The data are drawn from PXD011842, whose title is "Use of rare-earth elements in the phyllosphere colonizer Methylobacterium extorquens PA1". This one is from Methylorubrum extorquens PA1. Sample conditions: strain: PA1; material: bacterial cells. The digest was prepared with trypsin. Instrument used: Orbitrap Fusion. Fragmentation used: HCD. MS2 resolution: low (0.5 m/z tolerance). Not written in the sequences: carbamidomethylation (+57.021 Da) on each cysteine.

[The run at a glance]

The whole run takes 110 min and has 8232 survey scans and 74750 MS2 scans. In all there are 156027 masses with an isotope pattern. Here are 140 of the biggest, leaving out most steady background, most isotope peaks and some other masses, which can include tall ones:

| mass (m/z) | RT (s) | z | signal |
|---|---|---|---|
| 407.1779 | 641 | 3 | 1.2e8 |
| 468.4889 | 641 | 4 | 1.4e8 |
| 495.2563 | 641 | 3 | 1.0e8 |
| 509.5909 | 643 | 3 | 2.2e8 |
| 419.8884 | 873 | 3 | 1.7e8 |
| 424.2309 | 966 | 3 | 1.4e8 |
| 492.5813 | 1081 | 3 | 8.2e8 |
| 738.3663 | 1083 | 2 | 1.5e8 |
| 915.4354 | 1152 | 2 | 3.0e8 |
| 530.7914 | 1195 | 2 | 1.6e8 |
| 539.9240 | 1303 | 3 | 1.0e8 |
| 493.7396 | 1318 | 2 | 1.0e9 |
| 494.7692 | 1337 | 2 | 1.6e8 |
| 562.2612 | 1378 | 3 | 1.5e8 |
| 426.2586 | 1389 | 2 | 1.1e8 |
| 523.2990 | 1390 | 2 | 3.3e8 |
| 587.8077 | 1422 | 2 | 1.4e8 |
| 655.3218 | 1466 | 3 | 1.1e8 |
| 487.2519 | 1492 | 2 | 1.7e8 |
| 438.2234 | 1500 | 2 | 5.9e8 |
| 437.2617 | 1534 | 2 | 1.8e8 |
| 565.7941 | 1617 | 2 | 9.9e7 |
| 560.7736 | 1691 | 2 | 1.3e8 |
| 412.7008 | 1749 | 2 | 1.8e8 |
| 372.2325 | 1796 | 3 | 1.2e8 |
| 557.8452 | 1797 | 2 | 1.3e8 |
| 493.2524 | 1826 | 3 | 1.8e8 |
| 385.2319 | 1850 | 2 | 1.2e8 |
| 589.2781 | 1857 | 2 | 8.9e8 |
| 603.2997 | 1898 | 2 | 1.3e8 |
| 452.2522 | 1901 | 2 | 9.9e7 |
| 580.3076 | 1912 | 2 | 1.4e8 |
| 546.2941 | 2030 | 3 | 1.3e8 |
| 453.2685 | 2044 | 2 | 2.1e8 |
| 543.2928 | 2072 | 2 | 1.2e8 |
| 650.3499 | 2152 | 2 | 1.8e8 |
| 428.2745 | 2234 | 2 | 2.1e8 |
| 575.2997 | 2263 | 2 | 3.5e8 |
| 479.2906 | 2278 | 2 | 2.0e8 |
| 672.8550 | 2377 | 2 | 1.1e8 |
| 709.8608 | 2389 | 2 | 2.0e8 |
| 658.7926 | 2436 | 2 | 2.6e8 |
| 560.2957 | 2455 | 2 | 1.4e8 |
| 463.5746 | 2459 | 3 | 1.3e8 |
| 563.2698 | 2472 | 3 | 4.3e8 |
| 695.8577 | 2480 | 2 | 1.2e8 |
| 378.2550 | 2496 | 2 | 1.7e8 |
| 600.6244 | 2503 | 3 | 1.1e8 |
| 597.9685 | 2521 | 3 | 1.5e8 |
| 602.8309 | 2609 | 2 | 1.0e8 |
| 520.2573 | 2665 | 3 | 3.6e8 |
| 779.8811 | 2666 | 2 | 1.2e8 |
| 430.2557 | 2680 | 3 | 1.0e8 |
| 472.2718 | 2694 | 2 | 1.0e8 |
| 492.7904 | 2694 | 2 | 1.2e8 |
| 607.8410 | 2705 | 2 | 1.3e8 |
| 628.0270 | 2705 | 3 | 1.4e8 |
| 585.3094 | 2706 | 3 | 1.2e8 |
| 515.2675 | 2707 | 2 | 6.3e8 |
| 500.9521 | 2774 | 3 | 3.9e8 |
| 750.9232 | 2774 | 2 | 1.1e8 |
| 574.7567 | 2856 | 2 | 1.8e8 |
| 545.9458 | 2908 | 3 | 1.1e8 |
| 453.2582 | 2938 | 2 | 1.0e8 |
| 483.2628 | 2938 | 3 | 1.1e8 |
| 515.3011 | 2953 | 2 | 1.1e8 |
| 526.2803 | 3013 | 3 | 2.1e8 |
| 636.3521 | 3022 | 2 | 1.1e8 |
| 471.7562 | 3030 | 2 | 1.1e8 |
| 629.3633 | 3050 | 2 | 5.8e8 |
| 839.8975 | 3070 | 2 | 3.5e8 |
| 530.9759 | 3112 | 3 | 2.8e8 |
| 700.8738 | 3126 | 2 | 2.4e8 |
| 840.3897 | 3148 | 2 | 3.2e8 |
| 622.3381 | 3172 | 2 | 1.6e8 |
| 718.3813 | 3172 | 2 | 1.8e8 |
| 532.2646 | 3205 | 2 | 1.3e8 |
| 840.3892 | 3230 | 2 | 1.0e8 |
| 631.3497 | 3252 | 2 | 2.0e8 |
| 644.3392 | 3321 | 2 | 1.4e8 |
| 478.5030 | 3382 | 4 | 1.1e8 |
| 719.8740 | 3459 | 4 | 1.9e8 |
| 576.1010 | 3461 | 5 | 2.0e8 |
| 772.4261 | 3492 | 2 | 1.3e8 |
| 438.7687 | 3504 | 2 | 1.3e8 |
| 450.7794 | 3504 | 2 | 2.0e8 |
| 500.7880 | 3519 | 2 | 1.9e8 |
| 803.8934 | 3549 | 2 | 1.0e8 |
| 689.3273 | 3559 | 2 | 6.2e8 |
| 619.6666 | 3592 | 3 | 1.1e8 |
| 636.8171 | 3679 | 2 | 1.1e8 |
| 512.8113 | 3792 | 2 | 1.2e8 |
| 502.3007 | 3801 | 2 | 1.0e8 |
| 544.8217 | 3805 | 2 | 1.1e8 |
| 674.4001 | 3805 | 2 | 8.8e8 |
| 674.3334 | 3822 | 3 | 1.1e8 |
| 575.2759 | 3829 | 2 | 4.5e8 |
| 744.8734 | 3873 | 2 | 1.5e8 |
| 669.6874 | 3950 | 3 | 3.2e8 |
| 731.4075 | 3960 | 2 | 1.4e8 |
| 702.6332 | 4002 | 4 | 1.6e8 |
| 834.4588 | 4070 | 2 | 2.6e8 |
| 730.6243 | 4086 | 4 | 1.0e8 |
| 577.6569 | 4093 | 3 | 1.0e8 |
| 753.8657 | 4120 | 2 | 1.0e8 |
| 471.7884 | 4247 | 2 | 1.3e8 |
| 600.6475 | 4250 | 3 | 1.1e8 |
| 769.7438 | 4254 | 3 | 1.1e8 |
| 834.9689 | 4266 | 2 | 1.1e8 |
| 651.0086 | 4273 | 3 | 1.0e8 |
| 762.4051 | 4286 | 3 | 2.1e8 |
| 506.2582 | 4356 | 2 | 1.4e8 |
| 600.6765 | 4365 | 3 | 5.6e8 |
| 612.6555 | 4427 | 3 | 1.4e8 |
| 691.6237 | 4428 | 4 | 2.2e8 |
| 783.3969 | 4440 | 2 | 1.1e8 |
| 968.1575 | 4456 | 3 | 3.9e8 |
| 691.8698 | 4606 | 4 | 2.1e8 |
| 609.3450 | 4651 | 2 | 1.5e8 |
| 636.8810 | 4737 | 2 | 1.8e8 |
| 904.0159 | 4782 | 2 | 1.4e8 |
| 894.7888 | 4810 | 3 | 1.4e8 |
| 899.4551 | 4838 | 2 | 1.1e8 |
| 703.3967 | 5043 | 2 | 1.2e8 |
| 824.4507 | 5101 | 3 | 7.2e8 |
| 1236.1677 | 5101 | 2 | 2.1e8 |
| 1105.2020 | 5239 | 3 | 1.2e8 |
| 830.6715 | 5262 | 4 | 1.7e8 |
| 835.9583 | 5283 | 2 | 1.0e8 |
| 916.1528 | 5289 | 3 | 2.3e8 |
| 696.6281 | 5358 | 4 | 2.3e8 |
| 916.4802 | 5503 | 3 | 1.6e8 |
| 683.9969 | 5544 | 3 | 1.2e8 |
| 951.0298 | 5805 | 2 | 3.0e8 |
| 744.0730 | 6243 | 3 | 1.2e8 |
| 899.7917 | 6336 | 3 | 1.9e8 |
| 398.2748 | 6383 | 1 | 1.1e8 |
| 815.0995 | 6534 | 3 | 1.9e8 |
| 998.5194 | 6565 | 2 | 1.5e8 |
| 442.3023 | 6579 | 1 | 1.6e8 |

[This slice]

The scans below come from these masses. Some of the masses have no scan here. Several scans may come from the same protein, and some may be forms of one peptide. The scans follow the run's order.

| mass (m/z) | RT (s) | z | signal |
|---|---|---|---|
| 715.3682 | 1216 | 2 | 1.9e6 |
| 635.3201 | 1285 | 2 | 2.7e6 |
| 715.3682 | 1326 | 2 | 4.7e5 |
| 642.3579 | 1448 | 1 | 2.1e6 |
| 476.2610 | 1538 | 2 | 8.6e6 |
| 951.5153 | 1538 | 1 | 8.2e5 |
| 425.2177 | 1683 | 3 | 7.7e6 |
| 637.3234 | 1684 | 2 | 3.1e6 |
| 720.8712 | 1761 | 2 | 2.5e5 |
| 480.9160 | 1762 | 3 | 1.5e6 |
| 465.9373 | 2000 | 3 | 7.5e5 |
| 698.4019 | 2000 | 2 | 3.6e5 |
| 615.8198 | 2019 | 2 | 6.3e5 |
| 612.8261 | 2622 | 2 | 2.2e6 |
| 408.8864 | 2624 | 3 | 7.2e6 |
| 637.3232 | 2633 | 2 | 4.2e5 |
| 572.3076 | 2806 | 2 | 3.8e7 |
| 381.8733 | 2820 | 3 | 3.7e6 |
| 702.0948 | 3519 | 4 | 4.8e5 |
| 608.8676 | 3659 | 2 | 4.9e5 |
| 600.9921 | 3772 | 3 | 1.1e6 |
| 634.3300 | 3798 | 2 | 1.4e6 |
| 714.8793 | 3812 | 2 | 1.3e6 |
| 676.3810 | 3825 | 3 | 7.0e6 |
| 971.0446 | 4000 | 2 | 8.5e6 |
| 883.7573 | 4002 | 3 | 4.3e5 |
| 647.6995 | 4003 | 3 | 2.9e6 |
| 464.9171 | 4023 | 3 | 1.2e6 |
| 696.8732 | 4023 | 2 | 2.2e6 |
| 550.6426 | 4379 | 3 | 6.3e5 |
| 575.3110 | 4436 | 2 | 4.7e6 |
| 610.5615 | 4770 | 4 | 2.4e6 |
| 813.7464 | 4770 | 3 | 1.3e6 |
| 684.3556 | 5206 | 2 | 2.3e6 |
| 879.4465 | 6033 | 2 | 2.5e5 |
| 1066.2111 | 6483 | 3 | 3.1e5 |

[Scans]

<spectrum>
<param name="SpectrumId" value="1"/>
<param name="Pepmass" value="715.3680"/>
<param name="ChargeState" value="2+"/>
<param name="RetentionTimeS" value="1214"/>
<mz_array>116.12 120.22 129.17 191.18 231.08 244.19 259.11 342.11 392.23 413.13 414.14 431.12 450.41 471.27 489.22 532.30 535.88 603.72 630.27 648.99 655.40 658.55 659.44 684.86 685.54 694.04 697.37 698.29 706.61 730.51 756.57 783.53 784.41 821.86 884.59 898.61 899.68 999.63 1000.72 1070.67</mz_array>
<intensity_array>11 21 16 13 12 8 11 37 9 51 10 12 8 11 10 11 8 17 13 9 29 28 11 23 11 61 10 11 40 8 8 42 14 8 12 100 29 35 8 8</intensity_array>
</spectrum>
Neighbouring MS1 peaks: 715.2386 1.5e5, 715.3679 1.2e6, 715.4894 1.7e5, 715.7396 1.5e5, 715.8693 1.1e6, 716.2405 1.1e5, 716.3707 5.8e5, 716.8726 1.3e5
Proposed sequence: (carb)-AGSTATPAAGETKKP
Confidence in the match: 85%
Runners-up: another sequence or form (confidence 15%)
Annotated peaks: y1 at 116.12, y2 at 244.19, y6 at 659.44, y7 at 730.51, y9 at 898.61, y10 at 999.63, y11 at 1070.67, y11 2+ at 535.88, y14 2+ at 658.55, b3 at 259.11, b5 at 431.12, b6 at 532.30, y8-H2O at 783.53, b4-H2O at 342.11, b5-H2O at 413.13, a3 at 231.08, p-H2O 2+ at 706.61, b5-H2O 13C at 414.14, y8-H2O 13C at 784.41, y9 13C at 899.68, y10 13C at 1000.72

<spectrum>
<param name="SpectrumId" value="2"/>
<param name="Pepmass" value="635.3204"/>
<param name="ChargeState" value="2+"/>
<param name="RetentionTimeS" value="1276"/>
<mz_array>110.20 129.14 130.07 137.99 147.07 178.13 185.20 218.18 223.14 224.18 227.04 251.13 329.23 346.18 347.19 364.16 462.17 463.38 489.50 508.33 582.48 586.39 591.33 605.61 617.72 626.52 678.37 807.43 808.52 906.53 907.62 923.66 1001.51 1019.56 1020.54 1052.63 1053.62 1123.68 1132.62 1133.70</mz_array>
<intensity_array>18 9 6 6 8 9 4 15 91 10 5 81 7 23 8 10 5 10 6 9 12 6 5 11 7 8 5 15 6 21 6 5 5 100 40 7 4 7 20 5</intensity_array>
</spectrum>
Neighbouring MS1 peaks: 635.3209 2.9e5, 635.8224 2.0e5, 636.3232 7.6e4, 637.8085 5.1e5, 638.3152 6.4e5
Proposed sequence: HILVESEDEAK
Confidence in the match: 99%
Annotated peaks: y1 at 147.07, y2 at 218.18, y4 at 462.17, y5 at 591.33, y6 at 678.37, y7 at 807.43, y8 at 906.53, y9 at 1019.56, y10 at 1132.62, b2 at 251.13, b3 at 364.16, b4 at 463.38, b8 at 923.66, b9 at 1052.63, b10 at 1123.68, y1-H2O at 129.14, y3-H2O at 329.23, y9-H2O at 1001.51, b3-H2O at 346.18, a2 at 223.14, p-H2O 2+ at 626.52, y8 13C at 907.62, y9 13C at 1020.54, b9 13C at 1053.62, y10 13C at 1133.70

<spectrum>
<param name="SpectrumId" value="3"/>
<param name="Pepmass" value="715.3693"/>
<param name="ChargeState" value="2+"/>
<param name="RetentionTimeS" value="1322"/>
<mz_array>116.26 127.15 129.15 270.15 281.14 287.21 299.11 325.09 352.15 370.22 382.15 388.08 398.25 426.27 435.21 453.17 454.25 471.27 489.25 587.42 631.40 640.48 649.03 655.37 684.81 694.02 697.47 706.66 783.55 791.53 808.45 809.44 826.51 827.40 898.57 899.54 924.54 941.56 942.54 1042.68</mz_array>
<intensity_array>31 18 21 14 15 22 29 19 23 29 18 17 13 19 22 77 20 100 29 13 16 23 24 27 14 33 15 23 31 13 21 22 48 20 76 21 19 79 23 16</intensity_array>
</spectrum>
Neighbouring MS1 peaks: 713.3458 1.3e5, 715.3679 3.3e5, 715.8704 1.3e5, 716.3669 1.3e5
Proposed sequence: AGSTATPAAGETKK(carb)P
Confidence in the match: 35%
Runners-up: another sequence or form (confidence 65%)
Annotated peaks: y1 at 116.26, y2 at 287.21, y9 at 941.56, y10 at 1042.68, b2 at 129.15, b5 at 388.08, b6 at 489.25, y2-NH3 at 270.15, y3-NH3 at 398.25, y9-NH3 at 924.54, b4-H2O at 299.11, b5-H2O at 370.22, b6-H2O or y9 2+ at 471.27, p-H2O 2+ at 706.66, y9 13C at 942.54

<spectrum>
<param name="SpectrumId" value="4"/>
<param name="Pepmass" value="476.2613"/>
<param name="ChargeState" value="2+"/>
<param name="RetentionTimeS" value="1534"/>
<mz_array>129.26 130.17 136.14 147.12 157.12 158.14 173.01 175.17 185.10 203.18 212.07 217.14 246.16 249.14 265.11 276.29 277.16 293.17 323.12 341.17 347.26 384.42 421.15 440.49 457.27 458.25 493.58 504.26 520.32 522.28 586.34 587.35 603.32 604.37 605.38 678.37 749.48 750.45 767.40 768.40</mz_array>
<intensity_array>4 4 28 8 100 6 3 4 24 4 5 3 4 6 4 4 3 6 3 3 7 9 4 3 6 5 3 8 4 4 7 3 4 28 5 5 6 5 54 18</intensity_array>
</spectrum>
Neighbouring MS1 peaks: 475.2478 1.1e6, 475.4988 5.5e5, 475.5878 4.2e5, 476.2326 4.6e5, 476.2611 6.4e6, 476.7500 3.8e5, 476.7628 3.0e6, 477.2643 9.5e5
Proposed sequence: ALYEQTVK
Confidence in the match: 99%
Annotated peaks: y1 at 147.12, y2 at 246.16, y3 at 347.26, y5 at 604.37, y6 at 767.40, y6 2+ at 384.42, b2 at 185.10, y4-H2O at 457.27, y5-H2O at 586.34, y6-H2O at 749.48, a2 at 157.12, a6 at 678.37, Imm-Y at 136.14, y6 13C at 768.40

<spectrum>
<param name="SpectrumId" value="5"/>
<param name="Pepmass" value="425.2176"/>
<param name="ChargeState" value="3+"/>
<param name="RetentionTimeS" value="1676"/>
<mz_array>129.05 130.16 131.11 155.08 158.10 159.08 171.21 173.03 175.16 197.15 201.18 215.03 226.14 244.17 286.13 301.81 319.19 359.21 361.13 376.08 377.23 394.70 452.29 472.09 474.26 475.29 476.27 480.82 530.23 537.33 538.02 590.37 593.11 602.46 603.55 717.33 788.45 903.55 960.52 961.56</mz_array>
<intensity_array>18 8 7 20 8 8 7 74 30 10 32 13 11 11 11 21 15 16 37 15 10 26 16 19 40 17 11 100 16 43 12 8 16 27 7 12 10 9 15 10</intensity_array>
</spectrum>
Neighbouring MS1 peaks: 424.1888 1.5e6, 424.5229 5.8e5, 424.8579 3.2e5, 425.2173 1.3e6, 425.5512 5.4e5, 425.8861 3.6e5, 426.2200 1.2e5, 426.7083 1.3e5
Proposed sequence: AELGGEGDVLASR
Confidence in the match: 95%
Annotated peaks: y1 at 175.16, y7 at 717.33, y7 2+ at 359.21, y9 at 903.55, y9 2+ at 452.29, y10 at 960.52, y10 2+ at 480.82, y11 2+ at 537.33, b2 at 201.18, y2-H2O at 244.17, a2 at 173.03, a3 at 286.13, y10 13C at 961.56

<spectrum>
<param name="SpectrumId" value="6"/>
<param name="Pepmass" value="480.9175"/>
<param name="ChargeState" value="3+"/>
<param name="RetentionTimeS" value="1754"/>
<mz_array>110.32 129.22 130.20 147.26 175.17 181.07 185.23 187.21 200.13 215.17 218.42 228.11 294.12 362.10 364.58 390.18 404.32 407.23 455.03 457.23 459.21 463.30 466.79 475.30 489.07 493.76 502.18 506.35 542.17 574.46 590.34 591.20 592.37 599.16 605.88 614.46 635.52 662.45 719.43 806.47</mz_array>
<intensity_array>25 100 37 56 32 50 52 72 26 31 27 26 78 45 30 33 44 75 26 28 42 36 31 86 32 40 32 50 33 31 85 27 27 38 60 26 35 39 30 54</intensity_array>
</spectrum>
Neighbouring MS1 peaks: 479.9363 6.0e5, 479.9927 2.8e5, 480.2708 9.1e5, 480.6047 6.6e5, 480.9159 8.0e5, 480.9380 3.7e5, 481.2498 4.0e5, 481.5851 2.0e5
Proposed sequence: (carb)-HILVESEDEAKK
Confidence in the match: 90%
Annotated peaks: y1 at 147.26, y4 at 475.30, y5 at 590.34, y6 at 719.43, y7 at 806.47, y10 2+ at 574.46, b1 at 181.07, b2 at 294.12, b3 at 407.23, b4 at 506.35, b5 at 635.52, b6 2+ at 362.10, y4-H2O at 457.23, y5 13C at 591.20

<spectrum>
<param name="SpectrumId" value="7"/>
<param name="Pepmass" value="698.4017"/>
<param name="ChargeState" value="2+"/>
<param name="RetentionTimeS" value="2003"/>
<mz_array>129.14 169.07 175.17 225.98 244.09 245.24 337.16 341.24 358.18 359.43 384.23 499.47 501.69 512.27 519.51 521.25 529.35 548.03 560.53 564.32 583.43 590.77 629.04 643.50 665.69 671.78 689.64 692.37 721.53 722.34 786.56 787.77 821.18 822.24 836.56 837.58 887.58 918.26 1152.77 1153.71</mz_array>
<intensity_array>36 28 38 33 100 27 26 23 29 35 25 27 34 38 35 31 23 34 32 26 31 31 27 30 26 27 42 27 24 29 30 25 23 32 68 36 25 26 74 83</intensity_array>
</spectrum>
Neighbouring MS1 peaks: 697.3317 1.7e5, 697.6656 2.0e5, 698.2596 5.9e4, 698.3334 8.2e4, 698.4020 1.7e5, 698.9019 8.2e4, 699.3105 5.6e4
Proposed sequence: GRVPVIVDTTNPK
Confidence in the match: 90%
Annotated peaks: y2 at 244.09, y3 at 358.18, y5 at 560.53, y8 at 887.58, b7 at 721.53, b8 at 836.56, b11 at 1152.77, y1-H2O at 129.14, y3-NH3 at 341.24, p-H2O 2+ at 689.64, b8 13C at 837.58

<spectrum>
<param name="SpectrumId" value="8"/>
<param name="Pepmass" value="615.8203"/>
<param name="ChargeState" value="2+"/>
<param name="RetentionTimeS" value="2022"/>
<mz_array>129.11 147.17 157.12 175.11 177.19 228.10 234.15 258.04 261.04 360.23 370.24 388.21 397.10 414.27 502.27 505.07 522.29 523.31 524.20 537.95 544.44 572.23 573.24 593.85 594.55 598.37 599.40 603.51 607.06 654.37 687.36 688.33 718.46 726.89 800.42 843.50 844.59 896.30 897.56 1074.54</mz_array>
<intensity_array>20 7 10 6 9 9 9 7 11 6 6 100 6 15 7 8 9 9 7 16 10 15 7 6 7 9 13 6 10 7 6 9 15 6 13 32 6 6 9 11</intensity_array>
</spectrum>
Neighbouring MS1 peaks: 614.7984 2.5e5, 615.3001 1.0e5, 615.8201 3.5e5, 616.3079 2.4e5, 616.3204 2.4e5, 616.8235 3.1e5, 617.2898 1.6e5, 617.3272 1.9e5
Proposed sequence: (carb)-IAGEVSKDPGSK
Confidence in the match: 85%
Runners-up: another sequence or form (confidence 15%)
Annotated peaks: y1 at 147.17, y2 at 234.15, y4 at 388.21, y7 at 718.46, y10 2+ at 502.27, y11 at 1074.54, y11 2+ at 537.95, b1 at 157.12, b2 at 228.10, b4 at 414.27, b8 at 843.50, y4-H2O at 370.24, y8-NH3 at 800.42, a1 or y1-H2O at 129.11, p-H2O 2+ at 607.06, b8 13C at 844.59

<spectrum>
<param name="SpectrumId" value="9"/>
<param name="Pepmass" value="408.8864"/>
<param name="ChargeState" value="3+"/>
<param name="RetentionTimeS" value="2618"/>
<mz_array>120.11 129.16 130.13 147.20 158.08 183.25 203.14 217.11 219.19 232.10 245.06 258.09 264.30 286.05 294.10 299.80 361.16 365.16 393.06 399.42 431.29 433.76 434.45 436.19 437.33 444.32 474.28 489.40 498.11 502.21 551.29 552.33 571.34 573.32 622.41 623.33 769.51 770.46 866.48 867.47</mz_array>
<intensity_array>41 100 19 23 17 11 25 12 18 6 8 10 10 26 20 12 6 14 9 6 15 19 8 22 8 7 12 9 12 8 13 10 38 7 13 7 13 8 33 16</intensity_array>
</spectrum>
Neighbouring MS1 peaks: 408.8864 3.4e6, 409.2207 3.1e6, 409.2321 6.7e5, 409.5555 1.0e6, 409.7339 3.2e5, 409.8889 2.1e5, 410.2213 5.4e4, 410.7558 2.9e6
Proposed sequence: MVKPFADAAFK
Confidence in the match: 99%
Annotated peaks: y1 at 147.20, y2 at 294.10, y3 at 365.16, y3 2+ at 183.25, y4 at 436.19, y5 at 551.29, y6 at 622.41, y7 at 769.51, y8 at 866.48, y8 2+ at 433.76, y9 2+ at 498.11, y1-H2O at 129.16, a2 at 203.14, Imm-F at 120.11, y4 13C at 437.33, y6 13C at 623.33, y7 13C at 770.46, y8 13C at 867.47

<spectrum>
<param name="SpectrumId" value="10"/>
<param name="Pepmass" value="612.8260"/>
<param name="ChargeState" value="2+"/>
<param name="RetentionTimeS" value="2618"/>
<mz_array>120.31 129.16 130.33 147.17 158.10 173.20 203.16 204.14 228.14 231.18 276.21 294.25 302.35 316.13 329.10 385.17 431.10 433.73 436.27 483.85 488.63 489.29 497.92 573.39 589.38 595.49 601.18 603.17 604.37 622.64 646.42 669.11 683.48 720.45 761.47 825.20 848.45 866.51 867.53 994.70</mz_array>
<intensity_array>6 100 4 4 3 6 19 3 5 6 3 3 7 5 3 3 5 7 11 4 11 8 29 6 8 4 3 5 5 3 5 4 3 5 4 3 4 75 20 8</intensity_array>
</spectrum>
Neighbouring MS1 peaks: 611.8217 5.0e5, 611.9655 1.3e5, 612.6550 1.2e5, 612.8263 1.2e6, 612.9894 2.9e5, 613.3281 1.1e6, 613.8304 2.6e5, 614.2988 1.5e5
Same neutral mass as scan 9, in a different charge state and at about the same time. Shared peaks include that scan's y1, y2, y4, y8, y8 2+ and y9 2+.
Proposed sequence: MVKPFADAAFK
Confidence in the match: 99%
Annotated peaks: y1 at 147.17, y2 at 294.25, y4 at 436.27, y8 at 866.51, y8 2+ at 433.73, y9 at 994.70, y9 2+ at 497.92, b2 at 231.18, y1-H2O at 129.16, y8-H2O at 848.45, a2 at 203.16, a6 at 646.42, a7 at 761.47, y8 13C at 867.53

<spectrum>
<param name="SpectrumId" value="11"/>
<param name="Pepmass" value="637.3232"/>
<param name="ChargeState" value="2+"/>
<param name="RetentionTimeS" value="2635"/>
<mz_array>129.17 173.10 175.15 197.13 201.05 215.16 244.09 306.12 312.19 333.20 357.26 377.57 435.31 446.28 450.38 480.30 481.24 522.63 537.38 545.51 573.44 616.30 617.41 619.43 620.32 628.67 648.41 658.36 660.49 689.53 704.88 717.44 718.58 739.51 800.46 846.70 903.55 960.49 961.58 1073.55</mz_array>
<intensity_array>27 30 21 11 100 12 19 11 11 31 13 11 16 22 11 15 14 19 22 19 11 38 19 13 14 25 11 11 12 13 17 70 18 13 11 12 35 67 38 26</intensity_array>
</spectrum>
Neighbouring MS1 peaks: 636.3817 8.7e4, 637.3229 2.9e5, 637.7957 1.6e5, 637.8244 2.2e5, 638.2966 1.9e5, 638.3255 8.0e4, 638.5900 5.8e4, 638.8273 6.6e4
The same neutral mass as scan 5, in a different charge state, but 16 min later. Shared peaks include scan 5's b2, y1, y7, y9, y10 and y11 2+.
Proposed sequence: AELGGEGDVLASR
Confidence in the match: 99%
Annotated peaks: y1 at 175.15, y3 at 333.20, y4 at 446.28, y6 at 660.49, y7 at 717.44, y9 at 903.55, y10 at 960.49, y11 at 1073.55, y11 2+ at 537.38, b2 at 201.05, y2-H2O at 244.09, a2 at 173.10, p-H2O 2+ at 628.67, y7 13C at 718.58, y10 13C at 961.58

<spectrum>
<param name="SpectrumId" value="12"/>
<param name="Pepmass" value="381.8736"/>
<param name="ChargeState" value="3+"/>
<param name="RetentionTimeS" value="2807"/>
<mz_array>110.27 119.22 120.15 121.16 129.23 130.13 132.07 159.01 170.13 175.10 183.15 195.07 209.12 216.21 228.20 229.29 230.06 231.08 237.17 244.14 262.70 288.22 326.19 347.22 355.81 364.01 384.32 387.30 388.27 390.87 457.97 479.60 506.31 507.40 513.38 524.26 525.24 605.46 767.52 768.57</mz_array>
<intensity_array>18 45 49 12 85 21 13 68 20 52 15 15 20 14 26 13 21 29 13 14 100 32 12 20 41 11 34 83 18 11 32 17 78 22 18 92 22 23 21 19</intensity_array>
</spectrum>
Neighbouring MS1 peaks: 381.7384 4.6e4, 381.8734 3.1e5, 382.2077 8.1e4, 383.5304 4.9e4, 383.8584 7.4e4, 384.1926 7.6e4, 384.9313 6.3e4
Proposed sequence: TQFGWHVLR
Confidence in the match: 99%
Annotated peaks: y1 at 175.10, y2 at 288.22, y3 at 387.30, y4 at 524.26, y4 2+ at 262.70, y5 2+ at 355.81, y6 at 767.52, y6 2+ at 384.32, y7 2+ at 457.97, b2 at 230.06, Imm-F at 120.15, Imm-W at 159.01, y3 13C at 388.27, y4 13C at 525.24

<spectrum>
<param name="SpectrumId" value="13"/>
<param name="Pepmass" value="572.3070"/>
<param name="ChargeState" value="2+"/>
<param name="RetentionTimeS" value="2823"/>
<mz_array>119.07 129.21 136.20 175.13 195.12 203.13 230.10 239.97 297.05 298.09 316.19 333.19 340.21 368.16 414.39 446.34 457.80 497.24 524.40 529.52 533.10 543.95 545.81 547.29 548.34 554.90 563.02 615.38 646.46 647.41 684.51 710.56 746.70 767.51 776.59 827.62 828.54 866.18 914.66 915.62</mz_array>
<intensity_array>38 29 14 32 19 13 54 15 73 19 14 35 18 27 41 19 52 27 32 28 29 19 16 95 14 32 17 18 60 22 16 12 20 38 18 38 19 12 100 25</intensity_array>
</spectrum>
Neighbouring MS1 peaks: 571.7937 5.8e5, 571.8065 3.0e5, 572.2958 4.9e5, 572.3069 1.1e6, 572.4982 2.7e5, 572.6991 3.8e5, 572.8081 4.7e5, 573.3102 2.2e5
The same neutral mass as scan 12, at another charge and at about the same time. Shared peaks include that scan's b2, y1, y4, y6 and y7 2+.
Proposed sequence: TQFGWHVLR
Confidence in the match: 99%
Annotated peaks: y1 at 175.13, y4 at 524.40, y5 at 710.56, y6 at 767.51, y7 at 914.66, y7 2+ at 457.80, b2 at 230.10, y7 13C at 915.62

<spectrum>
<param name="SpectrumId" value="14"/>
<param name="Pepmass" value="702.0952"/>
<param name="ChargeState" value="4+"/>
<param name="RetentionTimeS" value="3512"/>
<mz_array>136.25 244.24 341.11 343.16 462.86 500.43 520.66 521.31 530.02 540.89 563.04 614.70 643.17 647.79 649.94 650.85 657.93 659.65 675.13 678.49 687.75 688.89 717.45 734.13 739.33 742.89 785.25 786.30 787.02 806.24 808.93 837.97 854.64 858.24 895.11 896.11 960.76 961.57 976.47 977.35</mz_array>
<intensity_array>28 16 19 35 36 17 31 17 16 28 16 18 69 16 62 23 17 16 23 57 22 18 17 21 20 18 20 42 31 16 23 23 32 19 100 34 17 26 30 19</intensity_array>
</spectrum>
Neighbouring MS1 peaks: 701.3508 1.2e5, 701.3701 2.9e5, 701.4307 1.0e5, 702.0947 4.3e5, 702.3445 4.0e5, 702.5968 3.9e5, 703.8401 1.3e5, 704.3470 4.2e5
Proposed sequence: VTHLFQQYGCSEAGCIAINPDLRR
Confidence in the match: 90%
Annotated peaks: y11 2+ at 643.17, y12 2+ at 678.49, y13 2+ at 742.89, y14 2+ at 786.30, y16 2+ at 895.11, y17 2+ at 976.47, b7 at 854.64, Imm-Y at 136.25

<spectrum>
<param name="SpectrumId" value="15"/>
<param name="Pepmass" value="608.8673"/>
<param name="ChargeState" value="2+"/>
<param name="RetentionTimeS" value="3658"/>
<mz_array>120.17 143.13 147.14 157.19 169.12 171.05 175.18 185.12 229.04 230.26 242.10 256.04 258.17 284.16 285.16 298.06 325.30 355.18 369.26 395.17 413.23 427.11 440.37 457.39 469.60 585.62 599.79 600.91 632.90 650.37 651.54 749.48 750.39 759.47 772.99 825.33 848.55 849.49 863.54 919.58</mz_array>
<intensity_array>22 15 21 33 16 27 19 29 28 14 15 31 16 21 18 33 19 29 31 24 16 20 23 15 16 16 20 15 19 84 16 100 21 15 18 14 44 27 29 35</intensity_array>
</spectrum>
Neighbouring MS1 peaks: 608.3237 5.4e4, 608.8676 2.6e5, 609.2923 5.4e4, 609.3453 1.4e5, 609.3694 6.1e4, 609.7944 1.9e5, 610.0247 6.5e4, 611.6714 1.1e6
Proposed sequence: LALAVVSTSSLR
Confidence in the match: 99%
Annotated peaks: y1 at 175.18, y6 at 650.37, y7 at 749.48, y8 at 848.55, y9 at 919.58, b2 at 185.12, b3 at 298.06, b4 at 369.26, a2 at 157.19, a5 at 440.37, p-H2O 2+ at 599.79, y6 13C at 651.54, y7 13C at 750.39, y8 13C at 849.49

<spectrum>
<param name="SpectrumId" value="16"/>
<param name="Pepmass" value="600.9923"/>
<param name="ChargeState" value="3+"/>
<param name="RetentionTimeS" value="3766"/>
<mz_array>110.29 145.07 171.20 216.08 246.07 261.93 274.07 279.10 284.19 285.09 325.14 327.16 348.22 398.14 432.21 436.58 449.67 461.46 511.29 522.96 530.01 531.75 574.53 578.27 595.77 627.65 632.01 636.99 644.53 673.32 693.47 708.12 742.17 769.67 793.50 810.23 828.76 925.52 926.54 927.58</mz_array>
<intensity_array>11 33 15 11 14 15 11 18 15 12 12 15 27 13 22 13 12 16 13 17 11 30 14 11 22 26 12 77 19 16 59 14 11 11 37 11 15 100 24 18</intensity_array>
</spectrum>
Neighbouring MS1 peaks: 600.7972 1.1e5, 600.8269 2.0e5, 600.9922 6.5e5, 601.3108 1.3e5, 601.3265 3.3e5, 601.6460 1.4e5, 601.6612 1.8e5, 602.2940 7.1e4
Proposed sequence: SGASLLPIHPALPDEGAR
Confidence in the match: 99%
Annotated peaks: y2 at 246.07, y4 at 432.21, y6 at 644.53, y9 at 925.52, y10 2+ at 531.75, y12 2+ at 636.99, y13 2+ at 693.47, y15 2+ at 793.50, b2 at 145.07, b3 at 216.08, b5-H2O at 398.14, b6-H2O at 511.29, b16-H2O 2+ at 769.67, b11 2+ or y10-H2O 2+ at 522.96, Imm-H at 110.29, y9 13C at 926.54

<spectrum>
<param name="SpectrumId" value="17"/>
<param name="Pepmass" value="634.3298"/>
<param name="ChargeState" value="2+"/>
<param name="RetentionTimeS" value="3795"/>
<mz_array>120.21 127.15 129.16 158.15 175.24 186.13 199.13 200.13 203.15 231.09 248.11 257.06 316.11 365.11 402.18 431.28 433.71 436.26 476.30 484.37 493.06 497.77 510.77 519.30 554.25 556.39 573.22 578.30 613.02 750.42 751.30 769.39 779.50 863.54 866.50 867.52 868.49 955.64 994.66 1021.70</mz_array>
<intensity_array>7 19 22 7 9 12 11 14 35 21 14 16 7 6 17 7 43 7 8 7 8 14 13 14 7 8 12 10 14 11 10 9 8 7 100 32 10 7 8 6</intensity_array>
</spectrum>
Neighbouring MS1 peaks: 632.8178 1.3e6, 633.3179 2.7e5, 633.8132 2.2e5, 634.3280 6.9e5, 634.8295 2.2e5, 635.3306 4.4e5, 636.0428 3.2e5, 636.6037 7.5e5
Relative to scan 10, the neutral mass is about 43.01 Da heavier. Recurring here: that scan's b2, y4, y8 and y8 2+. Moved by the same mass, divided by the ion's charge: scan 10's y9 2+ to 519.30.
Proposed sequence: MVK(carb)PFADAAFK
Confidence in the match: 75%
Runners-up: (carb)-MVKPFADAAFK (confidence 15%)
These differ only in where the modification sits.
Annotated peaks, assuming the first: y3 at 365.11, y4 at 436.26, y7 at 769.39, y8 at 866.50, y8 2+ at 433.71, y9 2+ at 519.30, b2 at 231.09, b3 at 402.18, y1-H2O at 129.16, a2 at 203.15, Imm-F at 120.21, y8 13C at 867.52

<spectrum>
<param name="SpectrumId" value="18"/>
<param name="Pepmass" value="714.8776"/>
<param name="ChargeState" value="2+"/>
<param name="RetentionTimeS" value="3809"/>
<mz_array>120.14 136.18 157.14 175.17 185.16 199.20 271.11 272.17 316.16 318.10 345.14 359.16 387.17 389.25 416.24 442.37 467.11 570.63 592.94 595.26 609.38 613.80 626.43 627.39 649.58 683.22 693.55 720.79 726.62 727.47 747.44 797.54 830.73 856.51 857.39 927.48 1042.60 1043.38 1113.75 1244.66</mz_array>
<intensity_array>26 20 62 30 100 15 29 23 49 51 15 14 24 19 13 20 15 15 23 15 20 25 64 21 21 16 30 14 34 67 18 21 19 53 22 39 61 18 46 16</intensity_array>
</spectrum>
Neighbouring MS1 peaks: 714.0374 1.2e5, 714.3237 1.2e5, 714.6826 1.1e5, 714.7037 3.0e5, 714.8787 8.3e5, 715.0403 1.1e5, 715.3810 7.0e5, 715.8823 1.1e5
Proposed sequence: AIMADAETPIAGLR
Confidence in the match: 99%
Annotated peaks: y1 at 175.17, y3 at 345.14, y4 at 416.24, y6 at 626.43, y7 at 727.47, y8 at 856.51, y9 at 927.48, y10 at 1042.60, y11 at 1113.75, y12 at 1244.66, b2 at 185.16, b3 at 316.16, b4 at 387.17, y2-NH3 at 271.11, y6-NH3 at 609.38, y12-H2O 2+ at 613.80, a4 at 359.16, a2 or y1-H2O at 157.14, y6 13C at 627.39, y8 13C at 857.39

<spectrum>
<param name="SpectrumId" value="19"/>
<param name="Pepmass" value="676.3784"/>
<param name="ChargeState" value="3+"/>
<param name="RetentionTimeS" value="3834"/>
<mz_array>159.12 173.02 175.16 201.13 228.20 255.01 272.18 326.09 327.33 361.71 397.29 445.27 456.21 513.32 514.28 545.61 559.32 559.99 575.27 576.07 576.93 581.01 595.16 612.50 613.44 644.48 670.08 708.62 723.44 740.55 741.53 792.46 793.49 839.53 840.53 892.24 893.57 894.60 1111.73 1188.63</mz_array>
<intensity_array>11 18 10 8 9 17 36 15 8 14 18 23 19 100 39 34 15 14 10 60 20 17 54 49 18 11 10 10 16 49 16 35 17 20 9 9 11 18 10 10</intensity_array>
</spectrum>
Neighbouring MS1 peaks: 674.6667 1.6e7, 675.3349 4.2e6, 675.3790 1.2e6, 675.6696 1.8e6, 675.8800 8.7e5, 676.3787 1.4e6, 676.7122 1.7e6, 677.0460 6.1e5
Proposed sequence: WLAGHQVPVEAVQVGAIPR
Confidence in the match: 99%
Annotated peaks: y1 at 175.16, y2 at 272.18, y5 at 513.32, y6 at 612.50, y7 at 740.55, y8 at 839.53, b7 at 792.46, b8 2+ at 445.27, b10 2+ at 559.32, b11 at 1188.63, b11 2+ at 595.16, b12 2+ at 644.48, b13 2+ at 708.62, y9-NH3 at 893.57, y4 or y9 2+ at 456.21, Imm-W at 159.12, y5 13C at 514.28, y6 13C at 613.44, y7 13C at 741.53, b7 13C at 793.49, y8 13C at 840.53

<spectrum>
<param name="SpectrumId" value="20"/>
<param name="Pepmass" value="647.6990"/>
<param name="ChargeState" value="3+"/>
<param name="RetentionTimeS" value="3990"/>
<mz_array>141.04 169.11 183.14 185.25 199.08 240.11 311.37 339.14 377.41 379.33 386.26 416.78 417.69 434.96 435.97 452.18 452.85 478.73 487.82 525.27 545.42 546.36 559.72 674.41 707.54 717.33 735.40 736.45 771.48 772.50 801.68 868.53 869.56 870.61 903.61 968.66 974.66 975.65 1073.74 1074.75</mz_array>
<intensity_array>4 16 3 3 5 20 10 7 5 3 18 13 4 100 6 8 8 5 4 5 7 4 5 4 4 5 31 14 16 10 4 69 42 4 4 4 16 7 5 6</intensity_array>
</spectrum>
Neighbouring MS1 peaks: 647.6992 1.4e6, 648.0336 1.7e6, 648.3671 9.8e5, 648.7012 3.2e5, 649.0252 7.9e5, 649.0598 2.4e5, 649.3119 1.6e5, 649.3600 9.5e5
Proposed sequence: TPSAPAPIPAAVPPETVVAR
Confidence in the match: 90%
Annotated peaks: y5 at 545.42, y6 at 674.41, y7 at 771.48, y7 2+ at 386.26, y8 at 868.53, y8 2+ at 434.96, b2 at 199.08, b6 at 525.27, b8 at 735.40, b9 2+ at 416.78, b10 at 903.61, b11 at 974.66, b11 2+ at 487.82, b12 at 1073.74, b4-H2O at 339.14, b8 13C at 736.45, y7 13C at 772.50, y8 13C at 869.56, b11 13C at 975.65

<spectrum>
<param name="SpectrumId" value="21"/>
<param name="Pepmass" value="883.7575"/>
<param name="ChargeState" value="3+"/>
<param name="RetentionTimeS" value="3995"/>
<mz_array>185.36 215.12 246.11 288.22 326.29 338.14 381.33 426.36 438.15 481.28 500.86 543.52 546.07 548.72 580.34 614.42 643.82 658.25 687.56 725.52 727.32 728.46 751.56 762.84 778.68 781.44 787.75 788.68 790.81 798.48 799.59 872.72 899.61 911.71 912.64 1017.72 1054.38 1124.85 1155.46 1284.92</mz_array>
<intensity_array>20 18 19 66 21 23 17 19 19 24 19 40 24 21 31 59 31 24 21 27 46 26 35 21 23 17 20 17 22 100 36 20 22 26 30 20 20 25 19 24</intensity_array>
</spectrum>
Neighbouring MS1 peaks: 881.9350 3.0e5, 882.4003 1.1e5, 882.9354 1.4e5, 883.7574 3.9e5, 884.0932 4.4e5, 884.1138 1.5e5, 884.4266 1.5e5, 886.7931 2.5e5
Proposed sequence: VTHLFQQYGCSEAGCIAINPDLR
Confidence in the match: 90%
Annotated peaks: y2 at 288.22, y5 at 614.42, y6 at 727.32, y7 at 798.48, y8 at 911.71, b3 at 338.14, b5-H2O at 580.34, b8 or y18-H2O 2+ at 1017.72, y6 13C at 728.46, y7 13C at 799.59

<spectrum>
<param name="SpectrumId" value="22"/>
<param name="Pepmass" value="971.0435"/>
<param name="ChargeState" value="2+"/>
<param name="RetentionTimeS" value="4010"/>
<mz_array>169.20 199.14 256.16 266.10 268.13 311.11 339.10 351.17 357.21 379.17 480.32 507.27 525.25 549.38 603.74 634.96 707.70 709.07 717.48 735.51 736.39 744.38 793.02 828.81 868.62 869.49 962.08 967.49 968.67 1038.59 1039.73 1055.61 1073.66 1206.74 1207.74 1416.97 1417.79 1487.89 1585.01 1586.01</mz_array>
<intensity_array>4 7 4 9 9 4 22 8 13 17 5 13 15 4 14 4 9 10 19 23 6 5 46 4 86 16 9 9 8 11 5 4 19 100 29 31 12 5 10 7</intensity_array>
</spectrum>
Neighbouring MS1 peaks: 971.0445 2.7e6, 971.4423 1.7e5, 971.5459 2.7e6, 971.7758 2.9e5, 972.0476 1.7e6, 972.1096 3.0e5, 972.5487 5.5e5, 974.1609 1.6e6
Same neutral mass as scan 20, in a different charge state and at about the same time. Recurring here: scan 20's b2, b6, b8, b12 and y8.
Proposed sequence: TPSAPAPIPAAVPPETVVAR
Confidence in the match: 90%
Annotated peaks: y8 at 868.62, y9 at 967.49, y10 at 1038.59, y12 at 1206.74, y12 2+ at 603.74, y14 at 1416.97, y14 2+ at 709.07, y15 at 1487.89, y15 2+ at 744.38, y16 at 1585.01, y16 2+ at 793.02, y17 2+ at 828.81, b2 at 199.14, b4 at 357.21, b6 at 525.25, b8 at 735.51, b12 at 1073.66, b3-H2O at 268.13, b4-H2O at 339.10, b6-H2O at 507.27, b8-H2O at 717.48, b12-H2O at 1055.61, p-H2O 2+ at 962.08, b8 13C at 736.39, y8 13C at 869.49, y10 13C at 1039.73, y12 13C at 1207.74, y14 13C at 1417.79, y16 13C at 1586.01

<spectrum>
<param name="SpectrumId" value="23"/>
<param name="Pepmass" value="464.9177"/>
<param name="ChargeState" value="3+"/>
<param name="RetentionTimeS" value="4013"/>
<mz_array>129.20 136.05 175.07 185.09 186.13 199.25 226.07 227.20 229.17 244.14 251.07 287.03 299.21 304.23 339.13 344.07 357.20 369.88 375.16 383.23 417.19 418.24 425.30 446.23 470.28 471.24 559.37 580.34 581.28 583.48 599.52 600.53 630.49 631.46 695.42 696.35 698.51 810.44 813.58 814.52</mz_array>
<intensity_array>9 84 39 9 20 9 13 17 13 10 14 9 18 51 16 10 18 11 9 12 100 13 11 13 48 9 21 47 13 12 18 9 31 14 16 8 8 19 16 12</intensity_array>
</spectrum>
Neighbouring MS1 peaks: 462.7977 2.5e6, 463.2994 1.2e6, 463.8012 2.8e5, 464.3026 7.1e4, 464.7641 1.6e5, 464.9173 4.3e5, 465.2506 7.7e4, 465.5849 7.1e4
Proposed sequence: DKLLLDDYLER
Confidence in the match: 99%
Annotated peaks: y1 at 175.07, y2 at 304.23, y3 at 417.19, y4 at 580.34, y5 at 695.42, y6 at 810.44, b2 at 244.14, b3 at 357.20, b4 at 470.28, b5 at 583.48, b6 at 698.51, b7 at 813.58, y10-H2O 2+ at 630.49, b2-H2O at 226.07, b3-H2O or y5-H2O 2+ at 339.13, Imm-Y at 136.05, y3 13C at 418.24, b4 13C at 471.24, y4 13C at 581.28, y5 13C at 696.35

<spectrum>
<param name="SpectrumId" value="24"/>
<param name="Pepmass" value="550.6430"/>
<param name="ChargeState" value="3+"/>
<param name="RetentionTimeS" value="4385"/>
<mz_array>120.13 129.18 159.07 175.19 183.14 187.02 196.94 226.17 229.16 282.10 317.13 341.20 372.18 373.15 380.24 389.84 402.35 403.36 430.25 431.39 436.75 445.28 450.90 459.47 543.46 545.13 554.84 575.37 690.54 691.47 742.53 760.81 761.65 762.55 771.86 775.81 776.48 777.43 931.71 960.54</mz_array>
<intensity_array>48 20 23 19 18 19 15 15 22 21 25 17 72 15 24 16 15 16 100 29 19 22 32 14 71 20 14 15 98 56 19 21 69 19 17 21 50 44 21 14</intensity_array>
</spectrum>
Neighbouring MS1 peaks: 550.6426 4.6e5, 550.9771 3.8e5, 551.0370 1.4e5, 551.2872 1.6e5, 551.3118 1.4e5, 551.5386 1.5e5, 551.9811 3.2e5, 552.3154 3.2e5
Proposed sequence: FRDTAQGLAFILAAR
Confidence in the match: 99%
Annotated peaks: y1 at 175.19, y4 at 430.25, y5 at 543.46, y6 at 690.54, y7 at 761.65, y9 at 931.71, b7 at 776.48, b8 2+ at 445.28, b9 at 960.54, y2-NH3 at 229.16, b3-NH3 at 402.35, Imm-F at 120.13, y4 13C at 431.39, y6 13C at 691.47, y7 13C at 762.55

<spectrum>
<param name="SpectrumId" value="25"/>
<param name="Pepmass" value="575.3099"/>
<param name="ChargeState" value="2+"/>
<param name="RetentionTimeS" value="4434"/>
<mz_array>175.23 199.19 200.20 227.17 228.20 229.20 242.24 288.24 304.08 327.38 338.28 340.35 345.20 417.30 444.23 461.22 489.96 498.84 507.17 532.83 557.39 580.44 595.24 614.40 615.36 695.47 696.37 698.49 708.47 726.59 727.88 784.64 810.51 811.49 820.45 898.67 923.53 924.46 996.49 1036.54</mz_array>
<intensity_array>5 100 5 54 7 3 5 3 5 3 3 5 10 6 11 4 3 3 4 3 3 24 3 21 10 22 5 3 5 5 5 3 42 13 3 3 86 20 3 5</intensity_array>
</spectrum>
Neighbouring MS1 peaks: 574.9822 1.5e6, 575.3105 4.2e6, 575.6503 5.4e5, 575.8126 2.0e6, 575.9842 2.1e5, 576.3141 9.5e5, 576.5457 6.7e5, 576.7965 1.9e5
Against scan 23, this peptide measures about 243.13 Da lighter. The peaks in common include scan 23's y1, y2, y3, y4, y5 and y6. Shifted by that mass: scan 23's b4 to 227.17 (b2 here), b5 to 340.35 (b3 here).
Proposed sequence: LLLDDYLER
Confidence in the match: 99%
Annotated peaks: y1 at 175.23, y2 at 304.08, y3 at 417.30, y4 at 580.44, y5 at 695.47, y6 at 810.51, y7 at 923.53, y8 at 1036.54, b2 at 227.17, b3 at 340.35, a2 at 199.19, y5 13C at 696.37, y6 13C at 811.49, y7 13C at 924.46

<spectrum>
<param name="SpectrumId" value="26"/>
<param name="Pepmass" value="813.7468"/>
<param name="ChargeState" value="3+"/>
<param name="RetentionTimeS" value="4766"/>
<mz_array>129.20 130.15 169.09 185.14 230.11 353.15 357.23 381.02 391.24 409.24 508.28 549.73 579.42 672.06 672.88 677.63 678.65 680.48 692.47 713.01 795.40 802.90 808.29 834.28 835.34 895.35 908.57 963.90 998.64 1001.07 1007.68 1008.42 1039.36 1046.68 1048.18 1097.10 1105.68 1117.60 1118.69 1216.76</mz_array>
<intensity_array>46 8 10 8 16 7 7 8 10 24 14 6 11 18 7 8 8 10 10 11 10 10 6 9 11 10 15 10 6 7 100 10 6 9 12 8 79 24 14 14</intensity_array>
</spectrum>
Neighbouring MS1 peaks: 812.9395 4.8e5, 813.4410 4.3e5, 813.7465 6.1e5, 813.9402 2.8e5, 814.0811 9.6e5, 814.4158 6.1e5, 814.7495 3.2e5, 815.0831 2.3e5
Proposed sequence: TKPVPTFDEMKEQIDQYLTR
Confidence in the match: 90%
Annotated peaks: y5 at 680.48, y6 at 795.40, y11 2+ at 713.01, y13 2+ at 835.34, y16 2+ at 1007.68, y16 3+ at 672.06, y18 2+ at 1105.68, b2 at 230.11, b9 2+ at 508.28, y17-H2O 2+ at 1048.18, b4-NH3 at 409.24, y7 or y14 2+ at 908.57

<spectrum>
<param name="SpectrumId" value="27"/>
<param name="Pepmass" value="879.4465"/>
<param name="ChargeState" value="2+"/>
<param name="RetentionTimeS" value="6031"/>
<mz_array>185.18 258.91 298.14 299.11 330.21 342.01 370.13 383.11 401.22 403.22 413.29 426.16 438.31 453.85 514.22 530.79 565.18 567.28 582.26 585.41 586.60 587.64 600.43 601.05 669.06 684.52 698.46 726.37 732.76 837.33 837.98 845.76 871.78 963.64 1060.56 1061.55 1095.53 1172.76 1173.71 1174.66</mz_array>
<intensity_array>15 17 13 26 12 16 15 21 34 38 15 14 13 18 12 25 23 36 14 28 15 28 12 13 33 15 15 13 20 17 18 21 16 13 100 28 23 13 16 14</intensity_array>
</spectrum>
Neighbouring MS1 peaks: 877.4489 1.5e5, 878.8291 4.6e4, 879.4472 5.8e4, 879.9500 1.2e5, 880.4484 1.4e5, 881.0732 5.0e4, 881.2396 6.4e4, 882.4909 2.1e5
Proposed sequence: DTIALALPGPEDGFWR
Confidence in the match: 90%
Annotated peaks: y8 at 963.64, y9 at 1060.56, y9 2+ at 530.79, y10 at 1173.71, y10 2+ at 587.64, b3 at 330.21, b4 at 401.22, b5 at 514.22, b6 at 585.41, b7 at 698.46, b6-H2O at 567.28, y9 13C at 1061.55, y10 13C at 1174.66

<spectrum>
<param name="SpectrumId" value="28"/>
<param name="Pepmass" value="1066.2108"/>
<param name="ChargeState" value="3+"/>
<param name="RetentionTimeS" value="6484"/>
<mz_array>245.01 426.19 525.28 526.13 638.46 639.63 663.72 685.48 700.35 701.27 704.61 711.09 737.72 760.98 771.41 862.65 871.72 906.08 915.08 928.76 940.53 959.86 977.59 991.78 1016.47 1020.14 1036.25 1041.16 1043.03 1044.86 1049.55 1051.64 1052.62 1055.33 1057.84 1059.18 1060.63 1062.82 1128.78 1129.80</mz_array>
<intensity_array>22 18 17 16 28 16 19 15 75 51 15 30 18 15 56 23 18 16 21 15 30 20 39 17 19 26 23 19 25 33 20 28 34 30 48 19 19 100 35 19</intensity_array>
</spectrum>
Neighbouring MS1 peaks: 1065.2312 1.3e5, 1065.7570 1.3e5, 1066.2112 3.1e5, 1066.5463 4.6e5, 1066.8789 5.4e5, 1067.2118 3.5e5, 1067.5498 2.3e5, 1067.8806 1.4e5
Proposed sequence: LVPGEAAVPFNALAVCEADGSPFIAPWLER
Confidence in the match: 90%
Annotated peaks: y5 at 700.35, y6 at 771.41, y9 at 1128.78, y17 2+ at 959.86, y18 2+ at 1016.47, y19 2+ at 1051.64, b7 at 638.46, b20 2+ at 991.78, y16-H2O 2+ at 915.08, p-H2O 3+ at 1060.63, y9 13C at 1129.80

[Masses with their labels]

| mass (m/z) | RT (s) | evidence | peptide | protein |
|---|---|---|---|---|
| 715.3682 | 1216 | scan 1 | (carb)-AGSTATPAAGETKKP | Parvulin-like PPIase (A0A1S1P6Y4) |
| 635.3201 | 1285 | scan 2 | HILVESEDEAK | Parvulin-like PPIase (A0A1S1P6Y4) |
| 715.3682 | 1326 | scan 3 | AGSTATPAAGETKK(carb)P (only a guess) | Parvulin-like PPIase (A0A1S1P6Y4), if the peptide is right |
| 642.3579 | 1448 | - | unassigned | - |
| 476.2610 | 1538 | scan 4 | ALYEQTVK | Parvulin-like PPIase (A0A1S1P6Y4) |
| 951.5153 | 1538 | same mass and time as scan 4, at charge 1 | ALYEQTVK | Parvulin-like PPIase (A0A1S1P6Y4) |
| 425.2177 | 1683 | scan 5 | AELGGEGDVLASR | a variant or close relative of IucA/IucC family protein (B7KZS5) |
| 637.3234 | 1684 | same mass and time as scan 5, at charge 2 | AELGGEGDVLASR | a variant or close relative of IucA/IucC family protein (B7KZS5) |
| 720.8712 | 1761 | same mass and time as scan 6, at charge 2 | (carb)-HILVESEDEAKK | Parvulin-like PPIase (A0A1S1P6Y4) |
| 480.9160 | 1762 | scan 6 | (carb)-HILVESEDEAKK | Parvulin-like PPIase (A0A1S1P6Y4) |
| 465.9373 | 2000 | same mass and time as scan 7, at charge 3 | GRVPVIVDTTNPK | IucA/IucC family protein (B7KZS5) |
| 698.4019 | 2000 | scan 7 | GRVPVIVDTTNPK | IucA/IucC family protein (B7KZS5) |
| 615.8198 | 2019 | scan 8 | (carb)-IAGEVSKDPGSK | Parvulin-like PPIase (A0A1S1P6Y4) |
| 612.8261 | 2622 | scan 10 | MVKPFADAAFK | Parvulin-like PPIase (A0A1S1P6Y4) |
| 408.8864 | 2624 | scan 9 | MVKPFADAAFK | Parvulin-like PPIase (A0A1S1P6Y4) |
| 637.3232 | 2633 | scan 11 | AELGGEGDVLASR | a variant or close relative of IucA/IucC family protein (B7KZS5) |
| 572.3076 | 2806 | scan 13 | TQFGWHVLR | Parvulin-like PPIase (A0A1S1P6Y4) |
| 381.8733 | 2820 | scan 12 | TQFGWHVLR | Parvulin-like PPIase (A0A1S1P6Y4) |
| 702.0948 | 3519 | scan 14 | VTHLFQQYGCSEAGCIAINPDLRR | IucA/IucC family protein (B7KZS5) |
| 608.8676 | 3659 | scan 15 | LALAVVSTSSLR | IucA/IucC family protein (B7KZS5) |
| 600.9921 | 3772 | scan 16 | SGASLLPIHPALPDEGAR | IucA/IucC family protein (B7KZS5) |
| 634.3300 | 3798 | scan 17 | MVK(carb)PFADAAFK (site uncertain) | Parvulin-like PPIase (A0A1S1P6Y4) |
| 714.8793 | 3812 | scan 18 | AIMADAETPIAGLR | Iron-sulfur cluster assembly accessory protein (A0AAX3WE24) |
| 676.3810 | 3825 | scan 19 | WLAGHQVPVEAVQVGAIPR | IucA/IucC family protein (B7KZS5) |
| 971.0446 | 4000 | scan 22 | TPSAPAPIPAAVPPETVVAR | Parvulin-like PPIase (A0A1S1P6Y4) |
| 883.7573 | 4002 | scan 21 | VTHLFQQYGCSEAGCIAINPDLR | IucA/IucC family protein (B7KZS5) |
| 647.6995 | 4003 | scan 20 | TPSAPAPIPAAVPPETVVAR | Parvulin-like PPIase (A0A1S1P6Y4) |
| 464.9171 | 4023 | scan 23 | DKLLLDDYLER | Parvulin-like PPIase (A0A1S1P6Y4) |
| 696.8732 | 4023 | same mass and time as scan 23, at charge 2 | DKLLLDDYLER | Parvulin-like PPIase (A0A1S1P6Y4) |
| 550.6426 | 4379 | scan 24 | FRDTAQGLAFILAAR | IucA/IucC family protein (B7KZS5) |
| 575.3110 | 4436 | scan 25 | LLLDDYLER | Parvulin-like PPIase (A0A1S1P6Y4) |
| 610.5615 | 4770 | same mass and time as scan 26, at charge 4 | TKPVPTFDEMKEQIDQYLTR | Parvulin-like PPIase (A0A1S1P6Y4) |
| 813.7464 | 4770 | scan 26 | TKPVPTFDEMKEQIDQYLTR | Parvulin-like PPIase (A0A1S1P6Y4) |
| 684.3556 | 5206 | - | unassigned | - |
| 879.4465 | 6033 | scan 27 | DTIALALPGPEDGFWR | IucA/IucC family protein (B7KZS5) |
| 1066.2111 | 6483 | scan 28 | LVPGEAAVPFNALAVCEADGSPFIAPWLER | IucA/IucC family protein (B7KZS5) |

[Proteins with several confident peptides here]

- Scans 1, 2, 4, 6, 8, 9, 10, 12, 13, 17, 20, 22, 23, 25 and 26: 11 peptides of Parvulin-like PPIase (BK022_07990, A0A1S1P6Y4, Methylorubrum extorquens). These scans cover residues 33-52, 120-130, 143-150, 162-173, 187-198, 212-222, 234-242, 248-267 and 286-300 of its 300 residues. Scan 3 may belong here too.
- Scans 5, 7, 11, 14, 15, 16, 19, 21, 24, 27 and 28: 10 peptides of IucA/IucC family protein (Mchl_4056, B7KZS5, Methylorubrum extorquens) or of its close relatives.